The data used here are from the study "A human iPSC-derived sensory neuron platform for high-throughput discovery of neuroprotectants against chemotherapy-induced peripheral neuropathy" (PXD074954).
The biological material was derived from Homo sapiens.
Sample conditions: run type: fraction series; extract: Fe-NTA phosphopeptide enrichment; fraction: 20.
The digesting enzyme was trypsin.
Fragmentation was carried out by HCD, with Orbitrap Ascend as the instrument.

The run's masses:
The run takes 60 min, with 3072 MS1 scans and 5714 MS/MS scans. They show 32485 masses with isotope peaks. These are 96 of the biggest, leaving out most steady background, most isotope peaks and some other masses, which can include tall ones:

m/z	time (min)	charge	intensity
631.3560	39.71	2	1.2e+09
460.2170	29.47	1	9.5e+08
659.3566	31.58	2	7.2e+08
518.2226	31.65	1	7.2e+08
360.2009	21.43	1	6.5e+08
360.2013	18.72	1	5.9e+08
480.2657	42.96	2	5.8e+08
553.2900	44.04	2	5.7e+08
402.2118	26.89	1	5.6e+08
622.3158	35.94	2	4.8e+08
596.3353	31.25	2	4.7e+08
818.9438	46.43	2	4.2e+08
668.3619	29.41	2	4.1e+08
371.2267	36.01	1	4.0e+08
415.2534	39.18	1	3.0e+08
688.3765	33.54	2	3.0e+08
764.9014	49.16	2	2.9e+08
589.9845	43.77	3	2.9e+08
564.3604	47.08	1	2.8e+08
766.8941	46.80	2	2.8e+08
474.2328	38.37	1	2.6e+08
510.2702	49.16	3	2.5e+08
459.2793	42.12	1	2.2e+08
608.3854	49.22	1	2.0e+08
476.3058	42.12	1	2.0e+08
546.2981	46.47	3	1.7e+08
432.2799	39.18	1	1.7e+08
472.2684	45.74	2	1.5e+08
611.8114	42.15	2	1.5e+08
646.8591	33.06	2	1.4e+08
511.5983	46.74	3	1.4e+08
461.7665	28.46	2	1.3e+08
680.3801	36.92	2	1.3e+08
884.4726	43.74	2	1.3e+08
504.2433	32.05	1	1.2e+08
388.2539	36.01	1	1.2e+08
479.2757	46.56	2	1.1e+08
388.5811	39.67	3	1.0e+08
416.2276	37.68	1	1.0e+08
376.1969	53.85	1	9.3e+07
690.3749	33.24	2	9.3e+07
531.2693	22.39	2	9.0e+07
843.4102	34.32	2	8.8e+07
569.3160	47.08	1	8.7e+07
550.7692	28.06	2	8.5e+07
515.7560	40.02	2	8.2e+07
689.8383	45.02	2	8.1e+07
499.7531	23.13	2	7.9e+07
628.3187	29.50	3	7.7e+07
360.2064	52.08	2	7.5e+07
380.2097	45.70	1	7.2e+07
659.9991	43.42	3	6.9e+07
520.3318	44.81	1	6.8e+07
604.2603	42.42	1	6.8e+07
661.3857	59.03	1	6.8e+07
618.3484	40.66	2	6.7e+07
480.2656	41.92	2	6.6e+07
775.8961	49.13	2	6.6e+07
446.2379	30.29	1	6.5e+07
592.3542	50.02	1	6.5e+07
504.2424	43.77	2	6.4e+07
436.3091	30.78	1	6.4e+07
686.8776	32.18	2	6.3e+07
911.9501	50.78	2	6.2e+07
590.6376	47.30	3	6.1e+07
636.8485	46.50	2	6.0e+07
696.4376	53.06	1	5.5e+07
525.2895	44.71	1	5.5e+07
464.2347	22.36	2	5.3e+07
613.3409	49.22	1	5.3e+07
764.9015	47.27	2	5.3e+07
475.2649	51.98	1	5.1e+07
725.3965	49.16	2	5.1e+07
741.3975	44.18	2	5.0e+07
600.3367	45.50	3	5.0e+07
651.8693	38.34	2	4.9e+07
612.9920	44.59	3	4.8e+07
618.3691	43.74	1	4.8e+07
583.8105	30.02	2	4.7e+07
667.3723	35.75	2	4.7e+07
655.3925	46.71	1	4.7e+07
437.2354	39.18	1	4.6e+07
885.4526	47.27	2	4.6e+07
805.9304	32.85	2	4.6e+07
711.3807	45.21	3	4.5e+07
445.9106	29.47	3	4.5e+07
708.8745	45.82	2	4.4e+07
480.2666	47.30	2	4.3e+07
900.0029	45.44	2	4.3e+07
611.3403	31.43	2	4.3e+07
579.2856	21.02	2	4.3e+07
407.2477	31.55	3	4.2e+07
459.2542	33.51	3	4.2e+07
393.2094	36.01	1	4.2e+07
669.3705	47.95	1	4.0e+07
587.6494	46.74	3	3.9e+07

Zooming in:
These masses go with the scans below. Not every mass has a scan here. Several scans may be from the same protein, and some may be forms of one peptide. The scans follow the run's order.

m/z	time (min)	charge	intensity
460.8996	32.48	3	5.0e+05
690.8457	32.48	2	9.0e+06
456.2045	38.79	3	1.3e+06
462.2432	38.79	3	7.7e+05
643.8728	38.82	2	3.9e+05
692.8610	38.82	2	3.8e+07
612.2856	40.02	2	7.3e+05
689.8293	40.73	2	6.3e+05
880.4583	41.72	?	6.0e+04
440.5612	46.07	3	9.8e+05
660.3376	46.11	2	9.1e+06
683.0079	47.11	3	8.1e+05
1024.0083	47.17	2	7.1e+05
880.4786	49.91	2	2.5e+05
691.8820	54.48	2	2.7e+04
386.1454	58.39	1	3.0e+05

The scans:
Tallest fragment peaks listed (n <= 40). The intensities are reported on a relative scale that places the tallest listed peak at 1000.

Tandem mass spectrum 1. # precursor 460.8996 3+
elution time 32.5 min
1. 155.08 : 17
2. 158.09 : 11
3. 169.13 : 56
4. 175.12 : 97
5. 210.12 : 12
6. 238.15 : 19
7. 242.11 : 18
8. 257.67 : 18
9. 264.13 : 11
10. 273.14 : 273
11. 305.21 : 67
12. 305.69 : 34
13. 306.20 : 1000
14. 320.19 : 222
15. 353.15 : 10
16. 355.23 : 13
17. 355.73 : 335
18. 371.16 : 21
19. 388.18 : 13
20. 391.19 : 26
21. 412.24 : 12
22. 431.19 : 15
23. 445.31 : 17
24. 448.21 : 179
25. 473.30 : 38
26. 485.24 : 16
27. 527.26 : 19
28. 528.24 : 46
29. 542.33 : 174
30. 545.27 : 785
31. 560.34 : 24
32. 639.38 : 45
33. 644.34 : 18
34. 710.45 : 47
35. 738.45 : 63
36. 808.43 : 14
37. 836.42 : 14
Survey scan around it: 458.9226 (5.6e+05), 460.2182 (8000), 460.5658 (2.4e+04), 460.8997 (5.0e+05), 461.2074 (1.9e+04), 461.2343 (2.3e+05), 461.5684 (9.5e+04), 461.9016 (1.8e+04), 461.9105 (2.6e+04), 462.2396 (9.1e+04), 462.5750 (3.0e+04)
Possible peptides:
#1 [TMTpro]-PAS[Phospho]PVPGSER (confidence 99%)
Explained peaks:
1. 155.08 : 17 = internal-PG
2. 158.09 : 11 = y1-17
3. 169.13 : 56 = none
4. 175.12 : 97 = y1
5. 210.12 : 12 = none
6. 238.15 : 19 = none
7. 242.11 : 18 = internal-PGS
8. 257.67 : 18 = none
9. 264.13 : 11 = y5-18^2+
10. 273.14 : 273 = y5^2+
11. 305.21 : 67 = whole tag
12. 305.69 : 34 = none
13. 306.20 : 1000 = none
14. 320.19 : 222 = none
15. 353.15 : 10 = none
16. 355.23 : 13 = none
17. 355.73 : 335 = none
18. 371.16 : 21 = internal-PGSE
19. 388.18 : 13 = none
20. 391.19 : 26 = y3
21. 412.24 : 12 = none
22. 431.19 : 15 = y4-17
23. 445.31 : 17 = a2
24. 448.21 : 179 = y4
25. 473.30 : 38 = b2
26. 485.24 : 16 = none
27. 527.26 : 19 = y5-18
28. 528.24 : 46 = y5-17
29. 542.33 : 174 = b3-98
30. 545.27 : 785 = y5
31. 560.34 : 24 = none
32. 639.38 : 45 = b4-98
33. 644.34 : 18 = y6
34. 710.45 : 47 = none
35. 738.45 : 63 = b5-98
36. 808.43 : 14 = a5
37. 836.42 : 14 = b5

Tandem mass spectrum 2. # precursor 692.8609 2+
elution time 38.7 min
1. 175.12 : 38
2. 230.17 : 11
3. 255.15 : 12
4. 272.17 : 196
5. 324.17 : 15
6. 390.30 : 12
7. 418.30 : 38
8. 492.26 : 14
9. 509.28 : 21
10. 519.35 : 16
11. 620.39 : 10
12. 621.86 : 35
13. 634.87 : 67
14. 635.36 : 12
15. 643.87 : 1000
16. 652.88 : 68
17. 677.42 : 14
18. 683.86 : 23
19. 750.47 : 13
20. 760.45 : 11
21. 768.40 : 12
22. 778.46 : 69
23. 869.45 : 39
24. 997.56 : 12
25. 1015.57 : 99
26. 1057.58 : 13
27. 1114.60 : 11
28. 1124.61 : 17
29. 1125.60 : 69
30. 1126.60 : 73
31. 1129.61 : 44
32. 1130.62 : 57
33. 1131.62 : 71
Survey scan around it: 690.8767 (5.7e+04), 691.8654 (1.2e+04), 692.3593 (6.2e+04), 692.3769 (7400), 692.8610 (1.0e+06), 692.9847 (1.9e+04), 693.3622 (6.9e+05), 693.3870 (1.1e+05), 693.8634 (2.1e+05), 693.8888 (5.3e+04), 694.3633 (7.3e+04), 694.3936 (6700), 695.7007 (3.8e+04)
Possible peptides:
#1 [TMTpro]-LTTGTPAS[Phospho]PR (confidence 95%)
Explained peaks:
1. 175.12 : 38 = y1
2. 230.17 : 11 = none
3. 255.15 : 12 = y2-17
4. 272.17 : 196 = y2
5. 324.17 : 15 = none
6. 390.30 : 12 = a1
7. 418.30 : 38 = b1
8. 492.26 : 14 = none
9. 509.28 : 21 = y5-98
10. 519.35 : 16 = b2
11. 620.39 : 10 = b3
12. 621.86 : 35 = none
13. 634.87 : 67 = none
14. 635.36 : 12 = none
15. 643.87 : 1000 = prec-98^2+
16. 652.88 : 68 = none
17. 677.42 : 14 = b4
18. 683.86 : 23 = prec-18^2+
19. 750.47 : 13 = a5
20. 760.45 : 11 = b5-18
21. 768.40 : 12 = y8-98
22. 778.46 : 69 = b5
23. 869.45 : 39 = y9-98
24. 997.56 : 12 = none
25. 1015.57 : 99 = b8-98
26. 1057.58 : 13 = none
27. 1114.60 : 11 = none
28. 1124.61 : 17 = none
29. 1125.60 : 69 = none
30. 1126.60 : 73 = none
31. 1129.61 : 44 = none
32. 1130.62 : 57 = none
33. 1131.62 : 71 = none

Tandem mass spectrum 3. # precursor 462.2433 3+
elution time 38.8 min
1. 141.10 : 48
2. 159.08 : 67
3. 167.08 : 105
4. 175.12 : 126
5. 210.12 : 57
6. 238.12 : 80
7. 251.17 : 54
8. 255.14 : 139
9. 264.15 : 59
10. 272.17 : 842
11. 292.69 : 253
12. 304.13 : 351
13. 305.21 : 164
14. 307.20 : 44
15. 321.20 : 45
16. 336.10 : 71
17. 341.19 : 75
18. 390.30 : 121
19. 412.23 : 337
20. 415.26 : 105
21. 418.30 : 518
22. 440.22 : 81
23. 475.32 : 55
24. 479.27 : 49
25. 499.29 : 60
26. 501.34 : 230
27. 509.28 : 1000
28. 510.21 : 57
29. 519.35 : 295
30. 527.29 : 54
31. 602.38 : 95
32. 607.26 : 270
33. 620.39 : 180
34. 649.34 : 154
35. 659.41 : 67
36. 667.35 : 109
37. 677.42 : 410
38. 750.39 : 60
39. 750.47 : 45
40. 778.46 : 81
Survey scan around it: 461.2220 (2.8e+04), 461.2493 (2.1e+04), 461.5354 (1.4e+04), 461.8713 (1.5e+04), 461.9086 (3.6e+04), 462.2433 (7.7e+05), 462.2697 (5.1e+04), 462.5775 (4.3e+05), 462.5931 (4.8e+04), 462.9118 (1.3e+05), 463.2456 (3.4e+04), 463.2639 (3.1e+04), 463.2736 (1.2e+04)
The same neutral mass as scan 2, at another charge and at about the same time. Recurring here: that scan's b1, b2, b3, b4, b5, y1 and y2.
Possible peptides:
#1 [TMTpro]-LTTGTPAS[Phospho]PR (confidence 99%)
Explained peaks:
1. 141.10 : 48 = none
2. 159.08 : 67 = internal-TG
3. 167.08 : 105 = none
4. 175.12 : 126 = y1
5. 210.12 : 57 = none
6. 238.12 : 80 = none
7. 251.17 : 54 = none
8. 255.14 : 139 = y2-17
9. 264.15 : 59 = none
10. 272.17 : 842 = y2
11. 292.69 : 253 = none
12. 304.13 : 351 = y5^2+
13. 305.21 : 164 = whole tag
14. 307.20 : 44 = none
15. 321.20 : 45 = none
16. 336.10 : 71 = internal-PAS[Phospho]
17. 341.19 : 75 = y3-98
18. 390.30 : 121 = a1
19. 412.23 : 337 = y4-98
20. 415.26 : 105 = none
21. 418.30 : 518 = b1
22. 440.22 : 81 = none
23. 475.32 : 55 = none
24. 479.27 : 49 = none
25. 499.29 : 60 = none
26. 501.34 : 230 = b2-18
27. 509.28 : 1000 = y5-98
28. 510.21 : 57 = y4
29. 519.35 : 295 = b2
30. 527.29 : 54 = none
31. 602.38 : 95 = b3-18
32. 607.26 : 270 = y5
33. 620.39 : 180 = b3
34. 649.34 : 154 = none
35. 659.41 : 67 = b4-18
36. 667.35 : 109 = y7-98
37. 677.42 : 410 = b4
38. 750.39 : 60 = none
39. 750.47 : 45 = a5
40. 778.46 : 81 = b5

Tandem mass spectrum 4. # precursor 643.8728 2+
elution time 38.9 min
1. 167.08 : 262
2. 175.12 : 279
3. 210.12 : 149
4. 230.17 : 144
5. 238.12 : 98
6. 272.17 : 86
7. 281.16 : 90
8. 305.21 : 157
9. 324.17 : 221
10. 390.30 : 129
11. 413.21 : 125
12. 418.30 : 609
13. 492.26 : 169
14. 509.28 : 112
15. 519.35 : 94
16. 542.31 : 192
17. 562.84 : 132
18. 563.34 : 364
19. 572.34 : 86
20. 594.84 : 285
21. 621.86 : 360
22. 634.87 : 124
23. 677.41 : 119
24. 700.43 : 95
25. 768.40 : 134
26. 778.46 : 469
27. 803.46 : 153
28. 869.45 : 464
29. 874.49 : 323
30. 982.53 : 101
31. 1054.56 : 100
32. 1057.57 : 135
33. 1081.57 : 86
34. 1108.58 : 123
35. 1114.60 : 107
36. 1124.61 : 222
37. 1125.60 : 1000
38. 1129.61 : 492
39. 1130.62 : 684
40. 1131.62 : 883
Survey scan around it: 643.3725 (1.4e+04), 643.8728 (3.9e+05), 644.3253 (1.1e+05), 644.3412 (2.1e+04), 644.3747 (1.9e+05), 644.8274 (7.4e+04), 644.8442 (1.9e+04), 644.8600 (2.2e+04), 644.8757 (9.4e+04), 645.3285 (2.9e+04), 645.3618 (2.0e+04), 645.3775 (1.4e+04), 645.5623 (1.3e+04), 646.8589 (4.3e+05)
Against scan 2, the neutral mass is about 97.98 Da lighter. Shared peaks include scan 2's b1, b2, b4, b5, y1 and y2.
Possible peptides:
#1 [TMTpro]-LTTGTPAS[Dehydrated]PR (confidence 90%)
Explained peaks:
1. 167.08 : 262 = none
2. 175.12 : 279 = y1
3. 210.12 : 149 = none
4. 230.17 : 144 = none
5. 238.12 : 98 = internal-PAS[Dehydrated]
6. 272.17 : 86 = y2
7. 281.16 : 90 = none
8. 305.21 : 157 = whole tag
9. 324.17 : 221 = y3-17
10. 390.30 : 129 = a1
11. 413.21 : 125 = none
12. 418.30 : 609 = b1
13. 492.26 : 169 = y5-17
14. 509.28 : 112 = y5
15. 519.35 : 94 = b2
16. 542.31 : 192 = none
17. 562.84 : 132 = none
18. 563.34 : 364 = none
19. 572.34 : 86 = none
20. 594.84 : 285 = none
21. 621.86 : 360 = none
22. 634.87 : 124 = prec-18^2+
23. 677.41 : 119 = b4
24. 700.43 : 95 = none
25. 768.40 : 134 = y8
26. 778.46 : 469 = b5
27. 803.46 : 153 = none
28. 869.45 : 464 = y9
29. 874.49 : 323 = none
30. 982.53 : 101 = none
31. 1054.56 : 100 = none
32. 1057.57 : 135 = none
33. 1081.57 : 86 = none
34. 1108.58 : 123 = none
35. 1114.60 : 107 = none
36. 1124.61 : 222 = none
37. 1125.60 : 1000 = none
38. 1129.61 : 492 = none
39. 1130.62 : 684 = none
40. 1131.62 : 883 = none

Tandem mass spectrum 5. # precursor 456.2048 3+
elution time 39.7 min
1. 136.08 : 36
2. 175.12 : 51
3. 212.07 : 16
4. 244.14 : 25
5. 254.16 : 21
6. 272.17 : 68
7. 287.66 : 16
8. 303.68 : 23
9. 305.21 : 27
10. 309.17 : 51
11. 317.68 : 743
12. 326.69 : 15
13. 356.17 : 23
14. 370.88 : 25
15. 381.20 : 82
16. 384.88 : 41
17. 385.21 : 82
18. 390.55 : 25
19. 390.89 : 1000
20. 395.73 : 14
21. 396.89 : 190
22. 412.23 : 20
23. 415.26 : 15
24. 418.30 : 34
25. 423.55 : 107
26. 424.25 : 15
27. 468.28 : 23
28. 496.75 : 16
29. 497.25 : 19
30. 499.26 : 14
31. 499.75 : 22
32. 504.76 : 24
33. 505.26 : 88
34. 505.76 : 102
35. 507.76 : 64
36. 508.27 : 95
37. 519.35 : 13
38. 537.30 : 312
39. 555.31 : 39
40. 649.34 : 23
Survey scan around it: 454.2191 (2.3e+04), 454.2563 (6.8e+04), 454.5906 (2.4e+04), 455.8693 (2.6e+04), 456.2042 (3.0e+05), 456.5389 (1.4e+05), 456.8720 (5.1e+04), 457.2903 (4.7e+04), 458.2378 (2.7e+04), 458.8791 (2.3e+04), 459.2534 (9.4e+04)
Possible peptides:
#1 [TMTpro]-YS[Phospho]PRHS[Phospho]R (confidence 99%)
Explained peaks:
1. 136.08 : 36 = Imm-Y
2. 175.12 : 51 = y1
3. 212.07 : 16 = none
4. 244.14 : 25 = y2-98
5. 254.16 : 21 = none
6. 272.17 : 68 = none
7. 287.66 : 16 = none
8. 303.68 : 23 = none
9. 305.21 : 27 = whole tag
10. 309.17 : 51 = none
11. 317.68 : 743 = y5-98^2+
12. 326.69 : 15 = none
13. 356.17 : 23 = none
14. 370.88 : 25 = none
15. 381.20 : 82 = y3-98
16. 384.88 : 41 = none
17. 385.21 : 82 = none
18. 390.55 : 25 = none
19. 390.89 : 1000 = none
20. 395.73 : 14 = b4-98^2+
21. 396.89 : 190 = none
22. 412.23 : 20 = none
23. 415.26 : 15 = none
24. 418.30 : 34 = none
25. 423.55 : 107 = prec-98^3+
26. 424.25 : 15 = none
27. 468.28 : 23 = b1
28. 496.75 : 16 = none
29. 497.25 : 19 = none
30. 499.26 : 14 = none
31. 499.75 : 22 = none
32. 504.76 : 24 = none
33. 505.26 : 88 = none
34. 505.76 : 102 = none
35. 507.76 : 64 = none
36. 508.27 : 95 = none
37. 519.35 : 13 = none
38. 537.30 : 312 = b2-98
39. 555.31 : 39 = none
40. 649.34 : 23 = none

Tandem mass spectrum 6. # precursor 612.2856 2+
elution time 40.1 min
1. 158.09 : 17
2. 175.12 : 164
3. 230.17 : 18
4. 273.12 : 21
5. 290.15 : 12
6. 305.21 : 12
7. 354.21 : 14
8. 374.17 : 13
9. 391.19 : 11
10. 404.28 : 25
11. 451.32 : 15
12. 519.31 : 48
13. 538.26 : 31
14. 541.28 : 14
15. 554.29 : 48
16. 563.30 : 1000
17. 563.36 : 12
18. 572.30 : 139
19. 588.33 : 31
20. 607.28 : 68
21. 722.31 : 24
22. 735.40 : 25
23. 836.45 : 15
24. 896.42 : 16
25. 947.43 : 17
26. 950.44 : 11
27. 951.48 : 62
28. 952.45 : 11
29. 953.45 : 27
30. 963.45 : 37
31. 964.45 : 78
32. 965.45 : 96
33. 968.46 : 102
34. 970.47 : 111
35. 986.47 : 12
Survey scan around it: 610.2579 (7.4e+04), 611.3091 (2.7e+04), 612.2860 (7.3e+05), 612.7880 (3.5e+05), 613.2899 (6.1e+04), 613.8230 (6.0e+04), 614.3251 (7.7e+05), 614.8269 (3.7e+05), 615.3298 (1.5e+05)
Possible peptides:
#1 [TMTpro]-VDS[Phospho]FTDR (confidence 98%)
Explained peaks:
1. 158.09 : 17 = y1-17
2. 175.12 : 164 = y1
3. 230.17 : 18 = none
4. 273.12 : 21 = y2-17
5. 290.15 : 12 = y2
6. 305.21 : 12 = whole tag
7. 354.21 : 14 = none
8. 374.17 : 13 = y3-17
9. 391.19 : 11 = y3
10. 404.28 : 25 = b1
11. 451.32 : 15 = none
12. 519.31 : 48 = b2
13. 538.26 : 31 = y4
14. 541.28 : 14 = none
15. 554.29 : 48 = none
16. 563.30 : 1000 = prec-98^2+
17. 563.36 : 12 = none
18. 572.30 : 139 = none
19. 588.33 : 31 = b3-98
20. 607.28 : 68 = y5-98
21. 722.31 : 24 = y6-98
22. 735.40 : 25 = b4-98
23. 836.45 : 15 = b5-98
24. 896.42 : 16 = none
25. 947.43 : 17 = none
26. 950.44 : 11 = none
27. 951.48 : 62 = b6-98
28. 952.45 : 11 = none
29. 953.45 : 27 = none
30. 963.45 : 37 = none
31. 964.45 : 78 = none
32. 965.45 : 96 = none
33. 968.46 : 102 = none
34. 970.47 : 111 = none
35. 986.47 : 12 = none

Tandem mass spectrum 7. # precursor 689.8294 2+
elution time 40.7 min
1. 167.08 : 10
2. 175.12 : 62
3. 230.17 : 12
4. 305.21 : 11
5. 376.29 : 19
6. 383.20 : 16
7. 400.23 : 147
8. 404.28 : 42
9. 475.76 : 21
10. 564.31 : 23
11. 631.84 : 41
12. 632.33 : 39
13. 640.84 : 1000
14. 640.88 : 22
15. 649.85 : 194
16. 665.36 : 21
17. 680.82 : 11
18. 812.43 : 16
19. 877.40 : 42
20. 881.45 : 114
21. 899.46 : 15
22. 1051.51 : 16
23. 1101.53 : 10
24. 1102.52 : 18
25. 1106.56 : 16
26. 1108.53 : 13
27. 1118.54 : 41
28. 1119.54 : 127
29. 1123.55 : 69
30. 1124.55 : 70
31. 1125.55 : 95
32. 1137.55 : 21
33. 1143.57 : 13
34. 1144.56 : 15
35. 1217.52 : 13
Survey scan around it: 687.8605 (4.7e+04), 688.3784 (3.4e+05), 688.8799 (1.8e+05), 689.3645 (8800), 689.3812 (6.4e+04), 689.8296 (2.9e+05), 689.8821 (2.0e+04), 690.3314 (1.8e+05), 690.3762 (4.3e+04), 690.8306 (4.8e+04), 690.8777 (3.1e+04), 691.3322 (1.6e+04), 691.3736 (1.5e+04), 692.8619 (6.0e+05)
Possible peptides:
#1 [TMTpro]-VC[Carbamidomethyl]TFS[Phospho]PQR (confidence 99%)
Explained peaks:
1. 167.08 : 10 = none
2. 175.12 : 62 = y1
3. 230.17 : 12 = none
4. 305.21 : 11 = whole tag
5. 376.29 : 19 = a1
6. 383.20 : 16 = y3-17
7. 400.23 : 147 = y3
8. 404.28 : 42 = b1
9. 475.76 : 21 = none
10. 564.31 : 23 = b2
11. 631.84 : 41 = none
12. 632.33 : 39 = none
13. 640.84 : 1000 = prec-98^2+
14. 640.88 : 22 = none
15. 649.85 : 194 = none
16. 665.36 : 21 = b3
17. 680.82 : 11 = prec-18^2+
18. 812.43 : 16 = b4
19. 877.40 : 42 = y7-98
20. 881.45 : 114 = b5-98
21. 899.46 : 15 = none
22. 1051.51 : 16 = none
23. 1101.53 : 10 = none
24. 1102.52 : 18 = none
25. 1106.56 : 16 = b7-98
26. 1108.53 : 13 = none
27. 1118.54 : 41 = none
28. 1119.54 : 127 = none
29. 1123.55 : 69 = none
30. 1124.55 : 70 = none
31. 1125.55 : 95 = none
32. 1137.55 : 21 = none
33. 1143.57 : 13 = none
34. 1144.56 : 15 = none
35. 1217.52 : 13 = none

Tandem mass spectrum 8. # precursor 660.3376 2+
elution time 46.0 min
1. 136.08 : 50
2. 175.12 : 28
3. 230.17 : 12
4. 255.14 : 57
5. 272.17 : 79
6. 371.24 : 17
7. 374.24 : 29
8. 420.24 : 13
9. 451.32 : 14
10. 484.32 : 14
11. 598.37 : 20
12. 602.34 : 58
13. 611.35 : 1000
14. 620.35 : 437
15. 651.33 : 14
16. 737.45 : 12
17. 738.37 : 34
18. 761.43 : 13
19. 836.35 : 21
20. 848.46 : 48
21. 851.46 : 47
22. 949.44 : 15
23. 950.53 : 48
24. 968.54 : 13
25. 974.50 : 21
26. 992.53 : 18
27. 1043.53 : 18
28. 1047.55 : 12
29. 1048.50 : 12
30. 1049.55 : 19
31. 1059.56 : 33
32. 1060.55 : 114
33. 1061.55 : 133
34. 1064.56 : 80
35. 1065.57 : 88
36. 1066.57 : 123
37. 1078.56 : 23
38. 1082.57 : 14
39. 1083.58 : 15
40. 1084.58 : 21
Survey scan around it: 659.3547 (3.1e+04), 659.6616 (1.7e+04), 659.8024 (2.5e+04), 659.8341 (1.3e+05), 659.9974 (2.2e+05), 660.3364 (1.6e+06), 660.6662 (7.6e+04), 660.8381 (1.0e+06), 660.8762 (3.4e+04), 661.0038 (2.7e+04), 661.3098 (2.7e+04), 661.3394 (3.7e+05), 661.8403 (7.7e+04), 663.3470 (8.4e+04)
Possible peptides:
#1 [TMTpro]-S[Phospho]SYNLVPR (confidence 98%)
Explained peaks:
1. 136.08 : 50 = Imm-Y
2. 175.12 : 28 = y1
3. 230.17 : 12 = none
4. 255.14 : 57 = y2-17
5. 272.17 : 79 = y2
6. 371.24 : 17 = y3
7. 374.24 : 29 = none
8. 420.24 : 13 = none
9. 451.32 : 14 = none
10. 484.32 : 14 = y4
11. 598.37 : 20 = y5
12. 602.34 : 58 = none
13. 611.35 : 1000 = prec-98^2+
14. 620.35 : 437 = none
15. 651.33 : 14 = prec-18^2+
16. 737.45 : 12 = none
17. 738.37 : 34 = b4-98
18. 761.43 : 13 = y6
19. 836.35 : 21 = b4
20. 848.46 : 48 = y7
21. 851.46 : 47 = b5-98
22. 949.44 : 15 = b5
23. 950.53 : 48 = b6-98
24. 968.54 : 13 = none
25. 974.50 : 21 = none
26. 992.53 : 18 = none
27. 1043.53 : 18 = none
28. 1047.55 : 12 = none
29. 1048.50 : 12 = b6
30. 1049.55 : 19 = none
31. 1059.56 : 33 = none
32. 1060.55 : 114 = none
33. 1061.55 : 133 = none
34. 1064.56 : 80 = none
35. 1065.57 : 88 = none
36. 1066.57 : 123 = none
37. 1078.56 : 23 = none
38. 1082.57 : 14 = none
39. 1083.58 : 15 = none
40. 1084.58 : 21 = none

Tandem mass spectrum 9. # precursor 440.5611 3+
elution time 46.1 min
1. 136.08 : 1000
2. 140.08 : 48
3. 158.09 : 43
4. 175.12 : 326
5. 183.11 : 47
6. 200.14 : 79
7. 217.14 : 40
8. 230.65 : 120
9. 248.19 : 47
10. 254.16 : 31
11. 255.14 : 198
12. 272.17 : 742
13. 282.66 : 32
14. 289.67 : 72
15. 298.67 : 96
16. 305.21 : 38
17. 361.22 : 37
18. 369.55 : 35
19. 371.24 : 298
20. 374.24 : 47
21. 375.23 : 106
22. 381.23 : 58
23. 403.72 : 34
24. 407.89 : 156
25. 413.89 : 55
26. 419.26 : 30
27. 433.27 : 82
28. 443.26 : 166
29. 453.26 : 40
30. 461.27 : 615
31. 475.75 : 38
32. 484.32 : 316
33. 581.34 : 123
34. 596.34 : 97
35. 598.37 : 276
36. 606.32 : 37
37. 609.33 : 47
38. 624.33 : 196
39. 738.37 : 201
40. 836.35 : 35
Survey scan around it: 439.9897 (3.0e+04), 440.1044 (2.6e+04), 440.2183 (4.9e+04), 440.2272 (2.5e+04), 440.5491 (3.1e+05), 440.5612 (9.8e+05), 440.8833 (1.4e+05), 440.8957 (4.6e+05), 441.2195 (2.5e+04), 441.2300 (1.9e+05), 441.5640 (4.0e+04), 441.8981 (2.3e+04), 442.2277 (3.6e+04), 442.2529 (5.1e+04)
The same neutral mass as scan 8, in a different charge state and at about the same time. Recurring here: that scan's b4, y1, y2, y3, y4 and y5.
Possible peptides:
#1 [TMTpro]-S[Phospho]SYNLVPR (confidence 75%)
#2 [TMTpro]-SS[Phospho]YNLVPR (confidence 20%)
Explained peaks (first sequence):
1. 136.08 : 1000 = Imm-Y
2. 140.08 : 48 = none
3. 158.09 : 43 = y1-17
4. 175.12 : 326 = y1
5. 183.11 : 47 = none
6. 200.14 : 79 = none
7. 217.14 : 40 = none
8. 230.65 : 120 = none
9. 248.19 : 47 = none
10. 254.16 : 31 = y2-18
11. 255.14 : 198 = y2-17
12. 272.17 : 742 = y2
13. 282.66 : 32 = none
14. 289.67 : 72 = none
15. 298.67 : 96 = none
16. 305.21 : 38 = whole tag
17. 361.22 : 37 = none
18. 369.55 : 35 = none
19. 371.24 : 298 = y3
20. 374.24 : 47 = none
21. 375.23 : 106 = none
22. 381.23 : 58 = none
23. 403.72 : 34 = none
24. 407.89 : 156 = none
25. 413.89 : 55 = none
26. 419.26 : 30 = none
27. 433.27 : 82 = none
28. 443.26 : 166 = none
29. 453.26 : 40 = none
30. 461.27 : 615 = b2-98
31. 475.75 : 38 = none
32. 484.32 : 316 = y4
33. 581.34 : 123 = y5-17
34. 596.34 : 97 = none
35. 598.37 : 276 = y5
36. 606.32 : 37 = none
37. 609.33 : 47 = none
38. 624.33 : 196 = b3-98
39. 738.37 : 201 = b4-98
40. 836.35 : 35 = b4

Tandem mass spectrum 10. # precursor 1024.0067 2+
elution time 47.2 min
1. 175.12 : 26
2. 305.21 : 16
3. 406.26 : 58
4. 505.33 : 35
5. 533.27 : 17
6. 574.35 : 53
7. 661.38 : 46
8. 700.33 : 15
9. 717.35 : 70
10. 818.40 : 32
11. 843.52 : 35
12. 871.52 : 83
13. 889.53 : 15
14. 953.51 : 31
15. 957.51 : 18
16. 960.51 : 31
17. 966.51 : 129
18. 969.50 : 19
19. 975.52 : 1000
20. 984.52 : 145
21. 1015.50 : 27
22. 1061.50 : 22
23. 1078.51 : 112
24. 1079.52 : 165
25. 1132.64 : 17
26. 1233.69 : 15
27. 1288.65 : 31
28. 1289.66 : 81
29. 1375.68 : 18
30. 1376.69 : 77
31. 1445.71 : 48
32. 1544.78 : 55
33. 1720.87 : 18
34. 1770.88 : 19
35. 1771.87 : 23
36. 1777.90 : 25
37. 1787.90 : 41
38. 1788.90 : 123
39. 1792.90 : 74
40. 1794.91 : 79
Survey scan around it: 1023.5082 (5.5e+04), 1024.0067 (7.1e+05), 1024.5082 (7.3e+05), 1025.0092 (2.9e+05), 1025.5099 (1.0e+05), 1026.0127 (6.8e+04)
Possible peptides:
#1 [TMTpro]-TVS[Phospho]SPIPYTPSPSSSR (confidence 95%)
Explained peaks:
1. 175.12 : 26 = y1
2. 305.21 : 16 = whole tag
3. 406.26 : 58 = b1
4. 505.33 : 35 = b2
5. 533.27 : 17 = y5
6. 574.35 : 53 = b3-98
7. 661.38 : 46 = b4-98
8. 700.33 : 15 = y7-17
9. 717.35 : 70 = y7
10. 818.40 : 32 = y8
11. 843.52 : 35 = none
12. 871.52 : 83 = b6-98
13. 889.53 : 15 = none
14. 953.51 : 31 = none
15. 957.51 : 18 = none
16. 960.51 : 31 = none
17. 966.51 : 129 = none
18. 969.50 : 19 = b6
19. 975.52 : 1000 = none
20. 984.52 : 145 = none
21. 1015.50 : 27 = prec-17^2+
22. 1061.50 : 22 = y10-17
23. 1078.51 : 112 = y10
24. 1079.52 : 165 = none
25. 1132.64 : 17 = none
26. 1233.69 : 15 = none
27. 1288.65 : 31 = y12
28. 1289.66 : 81 = none
29. 1375.68 : 18 = y13
30. 1376.69 : 77 = none
31. 1445.71 : 48 = none
32. 1544.78 : 55 = none
33. 1720.87 : 18 = none
34. 1770.88 : 19 = none
35. 1771.87 : 23 = none
36. 1777.90 : 25 = none
37. 1787.90 : 41 = none
38. 1788.90 : 123 = none
39. 1792.90 : 74 = none
40. 1794.91 : 79 = none

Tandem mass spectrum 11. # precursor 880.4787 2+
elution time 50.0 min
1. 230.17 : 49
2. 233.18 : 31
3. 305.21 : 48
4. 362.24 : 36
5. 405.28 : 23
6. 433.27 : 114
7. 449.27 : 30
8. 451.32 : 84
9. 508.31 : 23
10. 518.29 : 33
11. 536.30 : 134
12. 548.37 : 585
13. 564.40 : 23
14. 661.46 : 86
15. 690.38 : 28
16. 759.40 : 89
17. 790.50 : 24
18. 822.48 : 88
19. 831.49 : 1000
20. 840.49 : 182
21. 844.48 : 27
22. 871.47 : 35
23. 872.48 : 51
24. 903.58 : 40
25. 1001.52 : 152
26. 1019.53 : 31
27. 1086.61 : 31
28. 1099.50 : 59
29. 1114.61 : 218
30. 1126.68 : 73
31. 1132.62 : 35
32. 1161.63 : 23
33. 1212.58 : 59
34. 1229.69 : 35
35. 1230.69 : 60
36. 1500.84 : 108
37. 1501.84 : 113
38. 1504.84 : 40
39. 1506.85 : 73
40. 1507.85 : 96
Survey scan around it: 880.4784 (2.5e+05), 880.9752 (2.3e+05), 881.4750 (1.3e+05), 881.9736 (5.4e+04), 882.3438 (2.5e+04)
Possible peptides:
#1 [TMTpro]-GSSPGS[Phospho]LEIPK[TMTpro] (confidence 99%)
Explained peaks:
1. 230.17 : 49 = none
2. 233.18 : 31 = none
3. 305.21 : 48 = whole tag
4. 362.24 : 36 = b1
5. 405.28 : 23 = none
6. 433.27 : 114 = none
7. 449.27 : 30 = b2
8. 451.32 : 84 = y1
9. 508.31 : 23 = a3
10. 518.29 : 33 = b3-18
11. 536.30 : 134 = b3
12. 548.37 : 585 = y2
13. 564.40 : 23 = none
14. 661.46 : 86 = y3
15. 690.38 : 28 = b5
16. 759.40 : 89 = b6-98
17. 790.50 : 24 = y4
18. 822.48 : 88 = none
19. 831.49 : 1000 = prec-98^2+
20. 840.49 : 182 = none
21. 844.48 : 27 = none
22. 871.47 : 35 = prec-18^2+
23. 872.48 : 51 = b7-98
24. 903.58 : 40 = y5
25. 1001.52 : 152 = b8-98
26. 1019.53 : 31 = none
27. 1086.61 : 31 = none
28. 1099.50 : 59 = b8
29. 1114.61 : 218 = b9-98
30. 1126.68 : 73 = y8-98
31. 1132.62 : 35 = none
32. 1161.63 : 23 = none
33. 1212.58 : 59 = b9
34. 1229.69 : 35 = none
35. 1230.69 : 60 = none
36. 1500.84 : 108 = none
37. 1501.84 : 113 = none
38. 1504.84 : 40 = none
39. 1506.85 : 73 = none
40. 1507.85 : 96 = none

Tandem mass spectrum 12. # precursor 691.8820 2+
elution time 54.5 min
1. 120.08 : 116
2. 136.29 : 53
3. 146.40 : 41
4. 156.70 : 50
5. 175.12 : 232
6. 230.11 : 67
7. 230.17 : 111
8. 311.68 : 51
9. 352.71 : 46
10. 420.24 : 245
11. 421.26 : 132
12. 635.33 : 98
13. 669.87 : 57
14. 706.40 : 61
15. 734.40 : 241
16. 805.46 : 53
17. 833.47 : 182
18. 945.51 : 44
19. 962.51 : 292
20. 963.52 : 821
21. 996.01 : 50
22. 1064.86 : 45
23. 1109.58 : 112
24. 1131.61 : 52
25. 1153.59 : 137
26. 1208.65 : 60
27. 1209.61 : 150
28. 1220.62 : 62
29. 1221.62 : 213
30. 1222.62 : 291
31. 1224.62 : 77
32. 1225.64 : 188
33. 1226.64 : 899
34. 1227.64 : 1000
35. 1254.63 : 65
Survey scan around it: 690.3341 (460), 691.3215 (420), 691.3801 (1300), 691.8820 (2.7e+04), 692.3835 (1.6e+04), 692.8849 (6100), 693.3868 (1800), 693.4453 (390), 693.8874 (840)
Possible peptides:
#1 [TMTpro]-DGTGVVEFVR (confidence 95%)
Explained peaks:
1. 120.08 : 116 = Imm-F
2. 136.29 : 53 = none
3. 146.40 : 41 = none
4. 156.70 : 50 = none
5. 175.12 : 232 = y1
6. 230.11 : 67 = none
7. 230.17 : 111 = none
8. 311.68 : 51 = none
9. 352.71 : 46 = none
10. 420.24 : 245 = b1
11. 421.26 : 132 = y3
12. 635.33 : 98 = b4
13. 669.87 : 57 = none
14. 706.40 : 61 = a5
15. 734.40 : 241 = b5
16. 805.46 : 53 = y7
17. 833.47 : 182 = b6
18. 945.51 : 44 = y9-18
19. 962.51 : 292 = b7
20. 963.52 : 821 = y9
21. 996.01 : 50 = none
22. 1064.86 : 45 = none
23. 1109.58 : 112 = b8
24. 1131.61 : 52 = none
25. 1153.59 : 137 = none
26. 1208.65 : 60 = b9
27. 1209.61 : 150 = none
28. 1220.62 : 62 = none
29. 1221.62 : 213 = none
30. 1222.62 : 291 = none
31. 1224.62 : 77 = none
32. 1225.64 : 188 = none
33. 1226.64 : 899 = none
34. 1227.64 : 1000 = none
35. 1254.63 : 65 = none

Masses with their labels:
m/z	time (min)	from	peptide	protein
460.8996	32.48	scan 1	[TMTpro]-PAS[Phospho]PVPGSER	GAS2L1
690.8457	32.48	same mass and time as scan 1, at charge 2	[TMTpro]-PAS[Phospho]PVPGSER	GAS2L1
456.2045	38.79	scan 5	[TMTpro]-YS[Phospho]PRHS[Phospho]R	SRSF1
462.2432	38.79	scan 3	[TMTpro]-LTTGTPAS[Phospho]PR	GAS2L1
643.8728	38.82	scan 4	[TMTpro]-LTTGTPAS[Dehydrated]PR	GAS2L1
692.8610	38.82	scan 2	[TMTpro]-LTTGTPAS[Phospho]PR	GAS2L1
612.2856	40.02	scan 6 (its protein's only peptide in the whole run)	[TMTpro]-VDS[Phospho]FTDR	PPM1E (rests on one peptide)
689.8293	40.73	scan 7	[TMTpro]-VC[Carbamidomethyl]TFS[Phospho]PQR	GAS2L1
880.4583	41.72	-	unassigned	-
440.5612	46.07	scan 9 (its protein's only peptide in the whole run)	[TMTpro]-S[Phospho]SYNLVPR (site uncertain)	GNPAT (rests on one peptide)
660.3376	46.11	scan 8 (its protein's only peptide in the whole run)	[TMTpro]-S[Phospho]SYNLVPR	GNPAT (rests on one peptide)
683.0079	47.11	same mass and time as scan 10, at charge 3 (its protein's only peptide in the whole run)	[TMTpro]-TVS[Phospho]SPIPYTPSPSSSR	CCDC6 (rests on one peptide)
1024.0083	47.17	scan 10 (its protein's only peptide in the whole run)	[TMTpro]-TVS[Phospho]SPIPYTPSPSSSR	CCDC6 (rests on one peptide)
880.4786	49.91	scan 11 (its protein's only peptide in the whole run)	[TMTpro]-GSSPGS[Phospho]LEIPK[TMTpro]	RALGAPA1 (rests on one peptide)
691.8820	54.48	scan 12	[TMTpro]-DGTGVVEFVR	SRSF1
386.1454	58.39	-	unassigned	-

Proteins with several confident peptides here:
- Scans 1, 2, 3, 4 and 7: 3 peptides of GAS2-like protein 1 (GAS2L1, Q99501). These scans cover residues 288-295, 304-313 and 387-396 of its 681 residues.
- Scans 5 and 12: 2 peptides of Serine/arginine-rich splicing factor 1 (SRSF1, Q07955). These scans cover residues 155-164 and 237-243 of its 248 residues.